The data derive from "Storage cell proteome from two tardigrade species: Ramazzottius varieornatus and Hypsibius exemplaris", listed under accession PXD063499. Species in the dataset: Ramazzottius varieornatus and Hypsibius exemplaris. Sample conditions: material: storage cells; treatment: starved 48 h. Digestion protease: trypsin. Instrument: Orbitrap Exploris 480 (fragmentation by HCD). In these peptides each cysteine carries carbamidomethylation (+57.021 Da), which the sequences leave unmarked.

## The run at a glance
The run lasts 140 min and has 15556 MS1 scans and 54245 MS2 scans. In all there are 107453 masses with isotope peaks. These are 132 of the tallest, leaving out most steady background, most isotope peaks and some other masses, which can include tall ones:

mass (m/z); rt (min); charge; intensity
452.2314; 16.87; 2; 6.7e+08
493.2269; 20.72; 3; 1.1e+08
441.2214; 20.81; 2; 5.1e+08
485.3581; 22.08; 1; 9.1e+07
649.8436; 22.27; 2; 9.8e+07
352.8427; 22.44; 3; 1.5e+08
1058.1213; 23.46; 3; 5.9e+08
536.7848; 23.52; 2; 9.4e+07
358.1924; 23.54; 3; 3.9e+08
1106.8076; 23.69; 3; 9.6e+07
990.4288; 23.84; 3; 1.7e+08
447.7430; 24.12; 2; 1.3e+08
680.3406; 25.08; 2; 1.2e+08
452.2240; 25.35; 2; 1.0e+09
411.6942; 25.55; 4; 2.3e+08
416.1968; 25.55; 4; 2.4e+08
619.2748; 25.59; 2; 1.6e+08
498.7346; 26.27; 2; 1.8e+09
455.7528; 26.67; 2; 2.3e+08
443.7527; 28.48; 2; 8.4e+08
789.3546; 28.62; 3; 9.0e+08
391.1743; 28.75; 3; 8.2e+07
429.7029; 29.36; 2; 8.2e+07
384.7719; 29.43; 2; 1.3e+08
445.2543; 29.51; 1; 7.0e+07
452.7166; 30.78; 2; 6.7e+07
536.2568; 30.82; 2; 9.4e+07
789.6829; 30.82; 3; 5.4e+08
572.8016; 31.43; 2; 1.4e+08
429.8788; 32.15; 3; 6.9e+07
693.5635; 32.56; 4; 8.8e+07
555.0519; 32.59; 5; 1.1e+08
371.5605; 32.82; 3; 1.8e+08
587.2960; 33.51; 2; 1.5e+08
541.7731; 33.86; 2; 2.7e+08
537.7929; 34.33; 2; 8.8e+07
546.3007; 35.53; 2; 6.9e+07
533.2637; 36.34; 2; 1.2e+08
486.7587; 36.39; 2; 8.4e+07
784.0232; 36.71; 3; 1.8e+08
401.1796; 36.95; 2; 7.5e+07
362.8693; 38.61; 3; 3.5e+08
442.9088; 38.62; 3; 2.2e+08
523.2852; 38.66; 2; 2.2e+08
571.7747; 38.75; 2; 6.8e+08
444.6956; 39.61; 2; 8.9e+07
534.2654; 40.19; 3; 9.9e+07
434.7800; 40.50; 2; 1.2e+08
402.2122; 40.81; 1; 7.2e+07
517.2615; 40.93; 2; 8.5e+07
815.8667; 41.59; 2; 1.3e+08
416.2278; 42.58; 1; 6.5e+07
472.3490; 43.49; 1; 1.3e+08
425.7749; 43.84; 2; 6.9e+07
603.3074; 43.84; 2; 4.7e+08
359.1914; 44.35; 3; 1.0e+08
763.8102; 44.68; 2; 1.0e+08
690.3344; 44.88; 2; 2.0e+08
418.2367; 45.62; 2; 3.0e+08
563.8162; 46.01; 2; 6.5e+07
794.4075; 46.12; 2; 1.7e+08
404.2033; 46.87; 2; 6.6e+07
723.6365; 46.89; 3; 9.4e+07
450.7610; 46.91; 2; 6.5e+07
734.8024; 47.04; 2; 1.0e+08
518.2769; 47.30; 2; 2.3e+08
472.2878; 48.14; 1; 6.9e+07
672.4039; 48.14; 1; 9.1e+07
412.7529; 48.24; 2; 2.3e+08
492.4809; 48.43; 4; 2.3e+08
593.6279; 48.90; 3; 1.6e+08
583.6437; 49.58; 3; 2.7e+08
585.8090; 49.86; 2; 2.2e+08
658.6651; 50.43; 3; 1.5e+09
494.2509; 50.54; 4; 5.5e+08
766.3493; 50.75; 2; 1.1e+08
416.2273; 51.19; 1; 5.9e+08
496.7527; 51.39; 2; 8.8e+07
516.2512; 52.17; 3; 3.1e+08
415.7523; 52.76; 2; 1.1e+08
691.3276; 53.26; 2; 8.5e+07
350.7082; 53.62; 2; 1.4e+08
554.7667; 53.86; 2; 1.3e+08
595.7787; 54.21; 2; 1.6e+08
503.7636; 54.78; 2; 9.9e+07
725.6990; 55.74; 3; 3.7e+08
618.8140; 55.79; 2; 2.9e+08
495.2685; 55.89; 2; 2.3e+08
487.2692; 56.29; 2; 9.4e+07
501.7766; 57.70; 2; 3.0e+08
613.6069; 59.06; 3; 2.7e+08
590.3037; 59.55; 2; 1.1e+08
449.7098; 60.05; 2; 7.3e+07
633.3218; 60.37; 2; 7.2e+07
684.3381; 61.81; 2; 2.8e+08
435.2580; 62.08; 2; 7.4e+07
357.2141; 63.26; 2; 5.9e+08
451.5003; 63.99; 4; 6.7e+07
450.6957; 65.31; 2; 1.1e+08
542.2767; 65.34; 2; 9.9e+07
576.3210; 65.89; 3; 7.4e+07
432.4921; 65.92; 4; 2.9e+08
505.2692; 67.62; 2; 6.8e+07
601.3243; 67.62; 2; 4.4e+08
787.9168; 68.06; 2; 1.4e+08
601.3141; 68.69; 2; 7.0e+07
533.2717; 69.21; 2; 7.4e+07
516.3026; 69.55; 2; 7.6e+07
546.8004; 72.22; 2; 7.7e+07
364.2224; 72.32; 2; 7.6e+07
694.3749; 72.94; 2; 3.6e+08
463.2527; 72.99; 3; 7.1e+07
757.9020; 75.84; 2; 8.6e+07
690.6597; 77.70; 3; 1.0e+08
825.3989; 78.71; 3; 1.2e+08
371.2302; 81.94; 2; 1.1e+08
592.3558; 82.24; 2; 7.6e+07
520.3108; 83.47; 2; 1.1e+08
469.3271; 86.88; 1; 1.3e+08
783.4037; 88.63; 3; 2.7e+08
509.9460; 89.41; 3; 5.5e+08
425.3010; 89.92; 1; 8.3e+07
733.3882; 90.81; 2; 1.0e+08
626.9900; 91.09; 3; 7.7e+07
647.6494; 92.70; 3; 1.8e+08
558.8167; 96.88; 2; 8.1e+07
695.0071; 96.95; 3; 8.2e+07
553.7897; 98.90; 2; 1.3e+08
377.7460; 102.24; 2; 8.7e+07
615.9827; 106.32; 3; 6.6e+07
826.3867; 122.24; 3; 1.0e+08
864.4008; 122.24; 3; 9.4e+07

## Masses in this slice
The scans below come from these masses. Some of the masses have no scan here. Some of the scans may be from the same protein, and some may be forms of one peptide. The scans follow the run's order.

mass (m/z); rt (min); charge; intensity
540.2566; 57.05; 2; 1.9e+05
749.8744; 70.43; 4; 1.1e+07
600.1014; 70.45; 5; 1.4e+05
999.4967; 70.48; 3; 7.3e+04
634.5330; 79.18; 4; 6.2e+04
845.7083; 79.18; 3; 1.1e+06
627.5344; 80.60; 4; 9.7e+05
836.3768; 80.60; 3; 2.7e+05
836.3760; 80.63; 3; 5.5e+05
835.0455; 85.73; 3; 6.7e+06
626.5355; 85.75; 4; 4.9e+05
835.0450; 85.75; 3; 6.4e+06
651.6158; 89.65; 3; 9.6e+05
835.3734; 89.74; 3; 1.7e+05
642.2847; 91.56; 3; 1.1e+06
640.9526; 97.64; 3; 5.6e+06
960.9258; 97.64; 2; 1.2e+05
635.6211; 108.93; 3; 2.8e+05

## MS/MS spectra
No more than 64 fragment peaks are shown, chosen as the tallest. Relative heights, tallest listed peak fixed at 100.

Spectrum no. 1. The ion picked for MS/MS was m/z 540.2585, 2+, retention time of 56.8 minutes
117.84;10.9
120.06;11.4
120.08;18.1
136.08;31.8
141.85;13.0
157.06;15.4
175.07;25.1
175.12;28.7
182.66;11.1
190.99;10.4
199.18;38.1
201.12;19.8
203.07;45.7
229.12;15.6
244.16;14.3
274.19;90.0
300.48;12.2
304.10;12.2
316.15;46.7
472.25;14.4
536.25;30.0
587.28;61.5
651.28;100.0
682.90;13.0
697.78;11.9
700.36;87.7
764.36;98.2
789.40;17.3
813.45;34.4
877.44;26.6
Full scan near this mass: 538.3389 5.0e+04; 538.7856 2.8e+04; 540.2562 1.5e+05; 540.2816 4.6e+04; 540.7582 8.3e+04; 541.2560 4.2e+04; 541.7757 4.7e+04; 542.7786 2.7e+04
Annotated peaks:
- y1 +R, 175.12
- y2 +V, 274.19
- y4 +M[+15.9949]D, 536.25
- y5 +D, 651.28
- y6 +L, 764.36
- y7 +I, 877.44
- b2 +SD, 203.07
- b3 +I, 316.15
- y5-CH4SO, 587.28
- y6-CH4SO, 700.36
- y7-CH4SO, 813.45
- a2, 175.07
- int(DI-CO), 201.12
- int(DI), 229.12
Rank 1: SDILDM[+15.9949]DVR
Chance of being right: 0.90
Lower-ranked matches: none close
Source protein: Vitellogenin (RvY_01073-1, A0A1D1UL42)

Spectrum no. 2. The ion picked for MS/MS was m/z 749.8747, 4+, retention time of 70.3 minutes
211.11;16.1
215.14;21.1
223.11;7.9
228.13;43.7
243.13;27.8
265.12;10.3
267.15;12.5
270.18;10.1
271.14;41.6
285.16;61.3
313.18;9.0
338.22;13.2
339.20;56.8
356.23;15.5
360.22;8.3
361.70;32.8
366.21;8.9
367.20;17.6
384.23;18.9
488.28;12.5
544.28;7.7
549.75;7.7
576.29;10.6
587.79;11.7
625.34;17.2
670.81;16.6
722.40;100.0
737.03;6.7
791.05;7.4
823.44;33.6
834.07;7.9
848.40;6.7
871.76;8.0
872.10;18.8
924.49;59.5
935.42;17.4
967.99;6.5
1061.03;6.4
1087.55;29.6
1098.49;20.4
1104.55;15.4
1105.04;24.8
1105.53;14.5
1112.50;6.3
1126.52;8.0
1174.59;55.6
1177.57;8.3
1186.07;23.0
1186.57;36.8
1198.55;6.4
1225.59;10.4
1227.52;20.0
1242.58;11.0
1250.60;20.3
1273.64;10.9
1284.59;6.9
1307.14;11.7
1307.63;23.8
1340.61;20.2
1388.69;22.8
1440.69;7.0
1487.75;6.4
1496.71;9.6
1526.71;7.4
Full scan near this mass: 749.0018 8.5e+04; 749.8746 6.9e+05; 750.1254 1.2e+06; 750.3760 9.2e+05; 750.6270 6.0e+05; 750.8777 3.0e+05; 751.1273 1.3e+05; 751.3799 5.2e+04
Annotated peaks:
- y3 +NVK, 360.22
- y4 +Q, 488.28
- y5 +H, 625.34
- y5++, 313.18
- y6 +P, 722.40
- y6++, 361.70
- y7 +T, 823.44
- y8 +T, 924.49
- y9 +Y, 1087.55
- y9++, 544.28
- y10 +S, 1174.59
- y10++, 587.79
- y11 +V, 1273.64
- y12 +D, 1388.69
- y13 +V, 1487.75
- y16++ +RQY, 967.99
- y18++ +AD, 1061.03
- y19++ +S, 1104.55
- y20++ +Y, 1186.07
- y20+++, 791.05
- y21++ +E, 1250.60
- y21+++, 834.07
- y22++ +I, 1307.14
- y22+++, 871.76
- b2 +IN, 228.13
- b3 +G, 285.16
- b4 +V, 384.23
- b21++, 1186.57
- b2-NH3, 211.11
- b3-H2O, 267.15
- b4-H2O, 366.21
- b4-NH3, 367.20
- b21-H2O++, 1177.57
- a4, 356.23
- int(IE-CO), 215.14
- int(IE), 243.13
- int(YT), 265.12
- int(GVI), 270.18
- int(NGV), 271.14
- int(PHQNV), 576.29
- y22+++ M+1, 872.10
- y19++ M+1, 1105.04
- y22++ M+1, 1307.63
Rank 1: INGVIEYSADRQYVDVSYTTPHQNVK
Chance of being right: 0.99
Lower-ranked matches: none close
Source protein: Vitellogenin (RvY_01073-1, A0A1D1UL42)

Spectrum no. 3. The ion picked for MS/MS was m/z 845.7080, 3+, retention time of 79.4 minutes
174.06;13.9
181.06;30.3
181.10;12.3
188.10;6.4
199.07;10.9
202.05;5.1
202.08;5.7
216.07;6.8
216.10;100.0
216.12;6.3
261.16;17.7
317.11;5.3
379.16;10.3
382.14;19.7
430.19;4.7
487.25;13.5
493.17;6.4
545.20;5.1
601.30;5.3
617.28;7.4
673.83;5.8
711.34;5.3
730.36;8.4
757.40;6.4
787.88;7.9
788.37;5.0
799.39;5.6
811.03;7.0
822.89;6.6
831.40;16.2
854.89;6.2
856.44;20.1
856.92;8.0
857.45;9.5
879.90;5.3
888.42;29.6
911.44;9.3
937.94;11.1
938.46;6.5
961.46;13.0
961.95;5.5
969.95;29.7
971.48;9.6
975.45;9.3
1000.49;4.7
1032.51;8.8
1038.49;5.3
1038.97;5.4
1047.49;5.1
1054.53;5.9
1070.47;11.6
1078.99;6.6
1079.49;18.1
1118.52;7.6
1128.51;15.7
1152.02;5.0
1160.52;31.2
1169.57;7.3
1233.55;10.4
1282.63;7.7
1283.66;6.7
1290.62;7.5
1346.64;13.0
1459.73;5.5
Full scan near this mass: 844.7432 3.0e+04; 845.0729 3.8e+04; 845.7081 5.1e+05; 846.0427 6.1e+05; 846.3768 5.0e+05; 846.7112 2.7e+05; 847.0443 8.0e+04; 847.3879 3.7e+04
Annotated peaks:
- y2 +NK, 261.16
- y4 +PE, 487.25
- y5 +N, 601.30
- y6 +R, 757.40
- y9 +M[+15.9949]DV, 1118.52
- y10 +D, 1233.55
- y10++, 617.28
- y11 +L, 1346.64
- y11++, 673.83
- y12 +I, 1459.73
- y12++, 730.36
- y13++ +D, 787.88
- y14++ +S, 831.40
- y15++ +N, 888.42
- y16++ +Y, 969.95
- y17++ +W[+31.9898], 1078.99
- y18++ +Y, 1160.52
- b2 +SQ, 216.10
- b3 +Y, 379.16
- y9-CH4SO, 1054.53
- y14-NH3++, 822.89
- y15-NH3++, 879.90
- y17-NH3++, 1070.47
- y18-NH3++, 1152.02
- b2-NH3, 199.07
- a2, 188.10
- int(NS), 202.08
- int(NSD), 317.11
- int(YW[+31.9898]), 382.14
- int(NSDI), 430.19
Rank 1: SQYW[+31.9898]YNSDILDM[+15.9949]DVRNPENK
Chance of being right: 0.90
Lower-ranked matches: none close
Source protein: Vitellogenin (RvY_01073-1, A0A1D1UL42)

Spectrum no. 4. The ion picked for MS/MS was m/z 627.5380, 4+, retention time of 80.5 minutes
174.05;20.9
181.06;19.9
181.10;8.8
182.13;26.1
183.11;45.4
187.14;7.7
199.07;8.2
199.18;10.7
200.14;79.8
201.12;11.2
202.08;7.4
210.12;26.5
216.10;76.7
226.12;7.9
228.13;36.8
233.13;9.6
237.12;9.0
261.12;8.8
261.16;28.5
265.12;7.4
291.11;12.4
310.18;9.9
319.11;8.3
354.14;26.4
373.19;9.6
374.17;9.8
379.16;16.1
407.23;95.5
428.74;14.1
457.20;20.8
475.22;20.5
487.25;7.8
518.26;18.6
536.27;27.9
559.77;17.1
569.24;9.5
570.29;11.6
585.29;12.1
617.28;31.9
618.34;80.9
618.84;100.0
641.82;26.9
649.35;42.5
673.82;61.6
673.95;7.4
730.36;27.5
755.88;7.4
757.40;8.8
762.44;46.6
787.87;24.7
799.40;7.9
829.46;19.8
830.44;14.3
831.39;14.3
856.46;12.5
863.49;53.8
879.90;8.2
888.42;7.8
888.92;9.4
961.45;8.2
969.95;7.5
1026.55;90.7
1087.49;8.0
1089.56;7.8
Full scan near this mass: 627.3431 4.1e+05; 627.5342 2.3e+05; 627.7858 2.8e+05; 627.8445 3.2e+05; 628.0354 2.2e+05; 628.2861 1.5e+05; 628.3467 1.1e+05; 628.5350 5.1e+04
Relative to scan 3, this peptide measures about 27.98 Da lighter. The peaks in common include scan 3's y6, y10++, y11++, y12++, y13++, y14++, y15++ and y16++.
Annotated peaks:
- y2 +NK, 261.16
- y4 +PE, 487.25
- y6 +RN, 757.40
- y7 +V, 856.46
- y7++, 428.74
- y9++ +M[+15.9949]D, 559.77
- y10++ +D, 617.28
- y11++ +L, 673.82
- y12++ +I, 730.36
- y13++ +D, 787.87
- y14++ +S, 831.39
- y15++ +N, 888.42
- y16++ +Y, 969.95
- b2 +SQ, 216.10
- b3 +Y, 379.16
- b4 +W[+3.9949], 569.24
- y10-CH4SO++, 585.29
- y11-CH4SO++, 641.82
- y13-CH4SO++, 755.88
- y14-CH4SO++, 799.40
- y15-NH3++, 879.90
- b2-NH3, 199.07
- y15++ M+1, 888.92
Rank 1: SQYW[+3.9949]YNSDILDM[+15.9949]DVRNPENK
Chance of being right: 0.90
Lower-ranked matches: none close
Source protein: Vitellogenin (RvY_01073-1, A0A1D1UL42)

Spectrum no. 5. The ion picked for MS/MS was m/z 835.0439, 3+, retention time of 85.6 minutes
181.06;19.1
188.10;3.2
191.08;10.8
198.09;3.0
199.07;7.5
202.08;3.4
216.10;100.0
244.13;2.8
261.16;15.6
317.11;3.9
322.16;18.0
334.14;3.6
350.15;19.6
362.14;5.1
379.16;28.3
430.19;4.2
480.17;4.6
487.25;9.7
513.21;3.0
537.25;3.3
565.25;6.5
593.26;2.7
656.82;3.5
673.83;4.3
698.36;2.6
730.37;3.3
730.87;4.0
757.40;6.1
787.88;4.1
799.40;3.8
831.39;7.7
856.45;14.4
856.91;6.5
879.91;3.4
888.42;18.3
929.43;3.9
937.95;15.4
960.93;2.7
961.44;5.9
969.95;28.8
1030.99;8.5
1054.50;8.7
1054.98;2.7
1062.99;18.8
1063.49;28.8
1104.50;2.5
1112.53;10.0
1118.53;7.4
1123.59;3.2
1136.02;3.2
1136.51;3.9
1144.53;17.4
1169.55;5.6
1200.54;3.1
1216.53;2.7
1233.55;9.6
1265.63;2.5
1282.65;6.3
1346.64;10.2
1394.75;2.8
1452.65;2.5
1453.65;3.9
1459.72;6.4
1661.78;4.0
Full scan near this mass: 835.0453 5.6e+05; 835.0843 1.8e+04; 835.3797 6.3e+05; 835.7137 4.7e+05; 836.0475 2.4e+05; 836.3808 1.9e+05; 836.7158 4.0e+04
Relative to scan 4, the neutral mass is about 4.01 Da lighter. Recurring here: that scan's y6, y7, y11++, y12++, y13++, y14++, y15++ and y16++.
Annotated peaks:
- y2 +NK, 261.16
- y4 +PE, 487.25
- y4++, 244.13
- y6 +RN, 757.40
- y7 +V, 856.45
- y9 +M[+15.9949]D, 1118.53
- y10 +D, 1233.55
- y11 +L, 1346.64
- y11++, 673.83
- y12 +I, 1459.72
- y12++, 730.37
- y13++ +D, 787.88
- y14 +S, 1661.78
- y14++, 831.39
- y15++ +N, 888.42
- y16++ +Y, 969.95
- y17++ +W, 1062.99
- y18++ +Y, 1144.53
- b2 +SQ, 216.10
- b3 +Y, 379.16
- b4 +W, 565.25
- y10-CH4SO, 1169.55
- y10-NH3, 1216.53
- y11-CH4SO, 1282.65
- y12-CH4SO++, 698.36
- y14-CH4SO++, 799.40
- y15-NH3++, 879.91
- y16-CH4SO++, 937.95
- y16-H2O++, 960.93
- y16-NH3++, 961.44
- y17-CH4SO++, 1030.99
- y18-NH3++, 1136.02
- b2-H2O, 198.09
- b2-NH3, 199.07
- b3-NH3, 362.14
- a2, 188.10
- a4, 537.25
- int(NS), 202.08
- int(NSD), 317.11
- int(YW-CO), 322.16
- int(YW), 350.15
- int(NSDI), 430.19
- int(YNSD), 480.17
- int(YWY), 513.21
Rank 1: SQYWYNSDILDM[+15.9949]DVRNPENK
Chance of being right: 0.99
Lower-ranked matches: none close
Source protein: Vitellogenin (RvY_01073-1, A0A1D1UL42)

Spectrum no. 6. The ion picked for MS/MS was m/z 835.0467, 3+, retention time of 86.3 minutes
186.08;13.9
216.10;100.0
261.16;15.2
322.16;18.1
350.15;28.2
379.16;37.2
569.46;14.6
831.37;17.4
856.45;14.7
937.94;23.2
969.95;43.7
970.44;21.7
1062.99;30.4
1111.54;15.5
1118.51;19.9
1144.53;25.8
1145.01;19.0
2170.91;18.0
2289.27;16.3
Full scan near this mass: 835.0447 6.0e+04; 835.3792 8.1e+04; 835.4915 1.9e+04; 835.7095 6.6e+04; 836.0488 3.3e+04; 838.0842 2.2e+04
The same precursor as scan 5. Shared peaks include scan 5's b2, b3, y2, y7, y9, y16++, y17++ and y18++.
Annotated peaks:
- y2 +NK, 261.16
- y7, 856.45
- y9 +M[+15.9949]D, 1118.51
- y16++, 969.95
- y17++ +W, 1062.99
- y18++ +Y, 1144.53
- b2 +SQ, 216.10
- b3 +Y, 379.16
- y16-CH4SO++, 937.94
- int(YW-CO), 322.16
- int(YW), 350.15
Rank 1: SQYWYNSDILDM[+15.9949]DVRNPENK
Chance of being right: 0.90
Lower-ranked matches: none close
Source protein: Vitellogenin (RvY_01073-1, A0A1D1UL42)

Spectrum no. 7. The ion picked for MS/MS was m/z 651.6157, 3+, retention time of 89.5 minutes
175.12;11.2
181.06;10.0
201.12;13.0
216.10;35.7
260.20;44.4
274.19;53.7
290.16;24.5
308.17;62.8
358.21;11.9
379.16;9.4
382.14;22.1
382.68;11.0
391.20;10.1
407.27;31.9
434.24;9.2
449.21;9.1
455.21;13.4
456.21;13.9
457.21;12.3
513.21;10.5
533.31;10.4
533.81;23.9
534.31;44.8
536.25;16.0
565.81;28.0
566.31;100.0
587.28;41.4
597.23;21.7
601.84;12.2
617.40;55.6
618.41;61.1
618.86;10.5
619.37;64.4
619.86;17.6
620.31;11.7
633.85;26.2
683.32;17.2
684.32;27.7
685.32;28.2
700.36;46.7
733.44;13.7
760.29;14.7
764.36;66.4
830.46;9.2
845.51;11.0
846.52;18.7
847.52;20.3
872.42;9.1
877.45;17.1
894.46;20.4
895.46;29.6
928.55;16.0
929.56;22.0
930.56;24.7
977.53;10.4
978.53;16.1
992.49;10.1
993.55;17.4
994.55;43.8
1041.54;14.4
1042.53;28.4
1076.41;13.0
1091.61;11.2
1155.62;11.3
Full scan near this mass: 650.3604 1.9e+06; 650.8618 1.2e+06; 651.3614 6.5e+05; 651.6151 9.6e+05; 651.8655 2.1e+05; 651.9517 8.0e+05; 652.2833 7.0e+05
Against scan 3, the neutral mass is about 582.28 Da lighter. Shared peaks include scan 3's b2 and b3. Moved by the same mass, divided by the ion's charge: scan 3's y6 to 175.12 (y1 here), y9 to 536.25 (y4 here), y11 to 764.36 (y6 here), y11++ to 382.68 (y6++ here), y12 to 877.45 (y7 here).
Annotated peaks:
- y1 +R, 175.12
- y2 +V, 274.19
- y4 +M[+15.9949]D, 536.25
- y6 +LD, 764.36
- y6++, 382.68
- y7 +I, 877.45
- b2 +SQ, 216.10
- b3 +Y, 379.16
- b4 +W[+31.9898], 597.23
- b5 +Y, 760.29
- b8 +NSD, 1076.41
- y5-CH4SO, 587.28
- y6-CH4SO, 700.36
Rank 1: SQYW[+31.9898]YNSDILDM[+15.9949]DVR
Chance of being right: 0.90
Lower-ranked matches: none close
Source protein: Vitellogenin (RvY_01073-1, A0A1D1UL42)

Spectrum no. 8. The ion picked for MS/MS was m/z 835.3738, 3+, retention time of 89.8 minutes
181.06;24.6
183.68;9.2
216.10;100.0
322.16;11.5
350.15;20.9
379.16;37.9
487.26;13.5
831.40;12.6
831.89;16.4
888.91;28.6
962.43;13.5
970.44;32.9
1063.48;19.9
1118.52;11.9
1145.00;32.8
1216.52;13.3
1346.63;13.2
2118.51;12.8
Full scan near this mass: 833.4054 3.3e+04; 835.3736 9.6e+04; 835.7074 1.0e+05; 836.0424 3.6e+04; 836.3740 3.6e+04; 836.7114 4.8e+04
Compared with scan 6, the neutral mass is about 0.98 Da heavier. Shared peaks include that scan's b2, b3 and y9. Moved by the same mass, divided by the ion's charge: that scan's y16++ to 970.44, y17++ to 1063.48, y18++ to 1145.00.
Annotated peaks:
- y4, 487.26
- y9, 1118.52
- y11 +LD, 1346.63
- y14++ +SDI, 831.40
- y15++ +N[+0.9840], 888.91
- y16++ +Y, 970.44
- y17++ +W, 1063.48
- y18++ +Y, 1145.00
- b2 +SQ, 216.10
- b3 +Y, 379.16
- y10-NH3, 1216.52
- int(YW-CO), 322.16
- int(YW), 350.15
Rank 1: SQYWYN[+0.9840]SDILDM[+15.9949]DVRNPENK
Chance of being right: 0.80
Lower-ranked matches: none close
Source protein: Vitellogenin (RvY_01073-1, A0A1D1UL42), if the peptide is right

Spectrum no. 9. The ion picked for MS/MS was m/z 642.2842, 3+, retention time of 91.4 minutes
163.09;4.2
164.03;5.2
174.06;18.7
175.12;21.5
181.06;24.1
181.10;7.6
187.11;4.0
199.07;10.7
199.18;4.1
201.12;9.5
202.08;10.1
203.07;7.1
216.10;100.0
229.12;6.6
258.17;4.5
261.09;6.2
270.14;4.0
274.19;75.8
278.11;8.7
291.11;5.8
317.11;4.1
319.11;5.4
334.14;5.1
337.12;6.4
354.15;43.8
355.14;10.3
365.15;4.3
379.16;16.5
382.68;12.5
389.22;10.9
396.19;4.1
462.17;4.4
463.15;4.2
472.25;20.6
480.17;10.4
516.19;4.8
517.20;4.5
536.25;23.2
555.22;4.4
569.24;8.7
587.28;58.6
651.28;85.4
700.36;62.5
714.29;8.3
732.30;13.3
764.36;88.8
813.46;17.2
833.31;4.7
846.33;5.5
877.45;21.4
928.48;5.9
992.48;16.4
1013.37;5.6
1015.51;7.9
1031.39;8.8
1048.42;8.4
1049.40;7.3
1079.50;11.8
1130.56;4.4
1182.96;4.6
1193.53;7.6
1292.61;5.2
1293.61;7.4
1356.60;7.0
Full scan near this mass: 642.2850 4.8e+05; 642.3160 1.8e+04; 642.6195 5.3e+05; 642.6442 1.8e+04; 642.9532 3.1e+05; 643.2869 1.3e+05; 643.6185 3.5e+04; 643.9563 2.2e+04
Against scan 4, the neutral mass is about 582.29 Da lighter. Recurring here: that scan's b2, b3 and b4. Moved by the same mass, divided by the ion's charge: scan 4's y11++ to 382.68 (y6++ here).
Annotated peaks:
- y1 +R, 175.12
- y2 +V, 274.19
- y3 +D, 389.22
- y4 +M[+15.9949], 536.25
- y5 +D, 651.28
- y6 +L, 764.36
- y6++, 382.68
- y7 +I, 877.45
- y8 +D, 992.48
- y9 +S, 1079.50
- y10 +N, 1193.53
- y11 +Y, 1356.60
- b2 +SQ, 216.10
- b3 +Y, 379.16
- b4 +W[+3.9949], 569.24
- b5 +Y, 732.30
- b6 +N, 846.33
- y4-CH4SO, 472.25
- y5-CH4SO, 587.28
- y6-CH4SO, 700.36
- y8-CH4SO, 928.48
- y9-CH4SO, 1015.51
- y11-CH4SO, 1292.61
- b2-NH3, 199.07
- b5-H2O, 714.29
- b8-NH3, 1031.39
- int(DI-CO), 201.12
- int(NS), 202.08
- int(SD), 203.07
- int(DI), 229.12
- int(YN), 278.11
- int(NSD), 317.11
- int(YW[+3.9949]), 354.15
- int(YNS), 365.15
- int(YNSD), 480.17
- int(W[+3.9949]YNS), 555.22
- y11-CH4SO M+1, 1293.61
Rank 1: SQYW[+3.9949]YNSDILDM[+15.9949]DVR
Chance of being right: 0.90
Lower-ranked matches: none close
Source protein: Vitellogenin (RvY_01073-1, A0A1D1UL42)

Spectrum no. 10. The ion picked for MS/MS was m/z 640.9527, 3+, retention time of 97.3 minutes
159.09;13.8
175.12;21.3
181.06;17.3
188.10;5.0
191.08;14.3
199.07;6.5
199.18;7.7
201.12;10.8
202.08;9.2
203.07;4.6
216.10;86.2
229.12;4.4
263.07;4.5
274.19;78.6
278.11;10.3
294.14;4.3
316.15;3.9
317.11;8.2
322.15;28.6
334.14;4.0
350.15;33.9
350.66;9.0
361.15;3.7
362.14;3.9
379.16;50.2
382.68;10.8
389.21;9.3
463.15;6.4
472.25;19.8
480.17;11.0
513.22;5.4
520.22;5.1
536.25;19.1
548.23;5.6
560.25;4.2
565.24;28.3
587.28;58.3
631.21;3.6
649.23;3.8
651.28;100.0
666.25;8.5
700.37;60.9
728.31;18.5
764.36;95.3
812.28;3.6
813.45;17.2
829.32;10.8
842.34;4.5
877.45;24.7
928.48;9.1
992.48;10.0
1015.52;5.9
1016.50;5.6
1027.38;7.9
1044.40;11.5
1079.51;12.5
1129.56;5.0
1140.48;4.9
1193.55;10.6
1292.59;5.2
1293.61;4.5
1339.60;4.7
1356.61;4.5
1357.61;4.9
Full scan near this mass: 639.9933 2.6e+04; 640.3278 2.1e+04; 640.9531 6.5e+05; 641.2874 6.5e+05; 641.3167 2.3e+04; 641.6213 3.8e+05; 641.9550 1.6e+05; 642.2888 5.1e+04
Against scan 9, this peptide measures about 3.99 Da lighter. Recurring here: that scan's y5, y6, y6++, y7, y8, y9, y10 and y11. Shifted by that mass: that scan's b4 to 565.24, b5 to 728.31, b6 to 842.34.
Annotated peaks:
- y1 +R, 175.12
- y2 +V, 274.19
- y3 +D, 389.21
- y4 +M[+15.9949], 536.25
- y5 +D, 651.28
- y6 +L, 764.36
- y6++, 382.68
- y7 +I, 877.45
- y8 +D, 992.48
- y9 +S, 1079.51
- y10 +N, 1193.55
- y11 +Y, 1356.61
- b2 +SQ, 216.10
- b3 +Y, 379.16
- b4 +W, 565.24
- b5 +Y, 728.31
- b6 +N, 842.34
- b8 +SD, 1044.40
- y4-CH4SO, 472.25
- y5-CH4SO, 587.28
- y6-CH4SO, 700.37
- y7-CH4SO, 813.45
- y8-CH4SO, 928.48
- y11-NH3, 1339.60
- b2-NH3, 199.07
- b3-H2O, 361.15
- b3-NH3, 362.14
- b8-NH3, 1027.38
- a2, 188.10
- int(DI-CO), 201.12
- int(NS), 202.08
- int(SD), 203.07
- int(DI), 229.12
- int(DM[+15.9949]), 263.07
- int(YN), 278.11
- int(SDI), 316.15
- int(NSD), 317.11
- int(YW-CO), 322.15
- int(YW), 350.15
- int(YNSD), 480.17
- int(YWY), 513.22
- imm. W, 159.09
- y11 M+1, 1357.61
Rank 1: SQYWYNSDILDM[+15.9949]DVR
Chance of being right: 0.99
Lower-ranked matches: none close
Source protein: Vitellogenin (RvY_01073-1, A0A1D1UL42)

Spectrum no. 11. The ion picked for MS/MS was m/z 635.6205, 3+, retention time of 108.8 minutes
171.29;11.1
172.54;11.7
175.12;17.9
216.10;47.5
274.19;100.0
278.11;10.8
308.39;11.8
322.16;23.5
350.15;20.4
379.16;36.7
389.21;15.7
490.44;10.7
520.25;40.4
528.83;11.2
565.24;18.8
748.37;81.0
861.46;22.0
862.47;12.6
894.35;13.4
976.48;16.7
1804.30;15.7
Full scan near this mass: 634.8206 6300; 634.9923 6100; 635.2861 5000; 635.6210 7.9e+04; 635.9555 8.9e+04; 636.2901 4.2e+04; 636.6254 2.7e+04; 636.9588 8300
Relative to scan 10, the neutral mass is about 16.00 Da lighter. The peaks in common include that scan's b2, b3, b4, y1, y2 and y3. Moved by the same mass: scan 10's y4 to 520.25, y6 to 748.37, y7 to 861.46, y8 to 976.48.
Annotated peaks:
- y1 +R, 175.12
- y2 +V, 274.19
- y3 +D, 389.21
- y4 +M, 520.25
- y6 +LD, 748.37
- y7 +I, 861.46
- y8 +D, 976.48
- b2 +SQ, 216.10
- b3 +Y, 379.16
- b4 +W, 565.24
- int(YN), 278.11
- int(YW-CO), 322.16
- int(YW), 350.15
Rank 1: SQYWYNSDILDMDVR
Chance of being right: 0.99
Lower-ranked matches: none close
Source protein: Vitellogenin (RvY_01073-1, A0A1D1UL42)

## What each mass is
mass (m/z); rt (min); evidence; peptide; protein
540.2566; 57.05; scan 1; SDILDM[+15.9949]DVR; Vitellogenin (A0A1D1UL42)
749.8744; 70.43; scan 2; INGVIEYSADRQYVDVSYTTPHQNVK; Vitellogenin (A0A1D1UL42)
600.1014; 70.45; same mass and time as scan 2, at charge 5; INGVIEYSADRQYVDVSYTTPHQNVK; Vitellogenin (A0A1D1UL42)
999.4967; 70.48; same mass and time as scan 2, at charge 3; INGVIEYSADRQYVDVSYTTPHQNVK; Vitellogenin (A0A1D1UL42)
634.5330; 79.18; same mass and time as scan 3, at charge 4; SQYW[+31.9898]YNSDILDM[+15.9949]DVRNPENK; Vitellogenin (A0A1D1UL42)
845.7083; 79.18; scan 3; SQYW[+31.9898]YNSDILDM[+15.9949]DVRNPENK; Vitellogenin (A0A1D1UL42)
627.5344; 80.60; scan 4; SQYW[+3.9949]YNSDILDM[+15.9949]DVRNPENK; Vitellogenin (A0A1D1UL42)
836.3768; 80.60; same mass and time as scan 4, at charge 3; SQYW[+3.9949]YNSDILDM[+15.9949]DVRNPENK; Vitellogenin (A0A1D1UL42)
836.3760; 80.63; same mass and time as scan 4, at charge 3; SQYW[+3.9949]YNSDILDM[+15.9949]DVRNPENK; Vitellogenin (A0A1D1UL42)
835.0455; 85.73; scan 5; SQYWYNSDILDM[+15.9949]DVRNPENK; Vitellogenin (A0A1D1UL42)
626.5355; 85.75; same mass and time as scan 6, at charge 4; SQYWYNSDILDM[+15.9949]DVRNPENK; Vitellogenin (A0A1D1UL42)
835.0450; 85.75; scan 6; SQYWYNSDILDM[+15.9949]DVRNPENK; Vitellogenin (A0A1D1UL42)
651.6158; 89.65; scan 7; SQYW[+31.9898]YNSDILDM[+15.9949]DVR; Vitellogenin (A0A1D1UL42)
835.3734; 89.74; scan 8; SQYWYN[+0.9840]SDILDM[+15.9949]DVRNPENK (uncertain); Vitellogenin (A0A1D1UL42), if the peptide is right
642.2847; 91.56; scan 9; SQYW[+3.9949]YNSDILDM[+15.9949]DVR; Vitellogenin (A0A1D1UL42)
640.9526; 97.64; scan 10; SQYWYNSDILDM[+15.9949]DVR; Vitellogenin (A0A1D1UL42)
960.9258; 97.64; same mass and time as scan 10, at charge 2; SQYWYNSDILDM[+15.9949]DVR; Vitellogenin (A0A1D1UL42)
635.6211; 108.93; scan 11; SQYWYNSDILDMDVR; Vitellogenin (A0A1D1UL42)

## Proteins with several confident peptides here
- Scans 1, 2, 3, 4, 5, 6, 7, 9, 10 and 11: 4 peptides of Vitellogenin (RvY_01073-1, A0A1D1UL42). These scans cover residues 1485-1530 of its 1785 residues. Scan 8 may belong here too.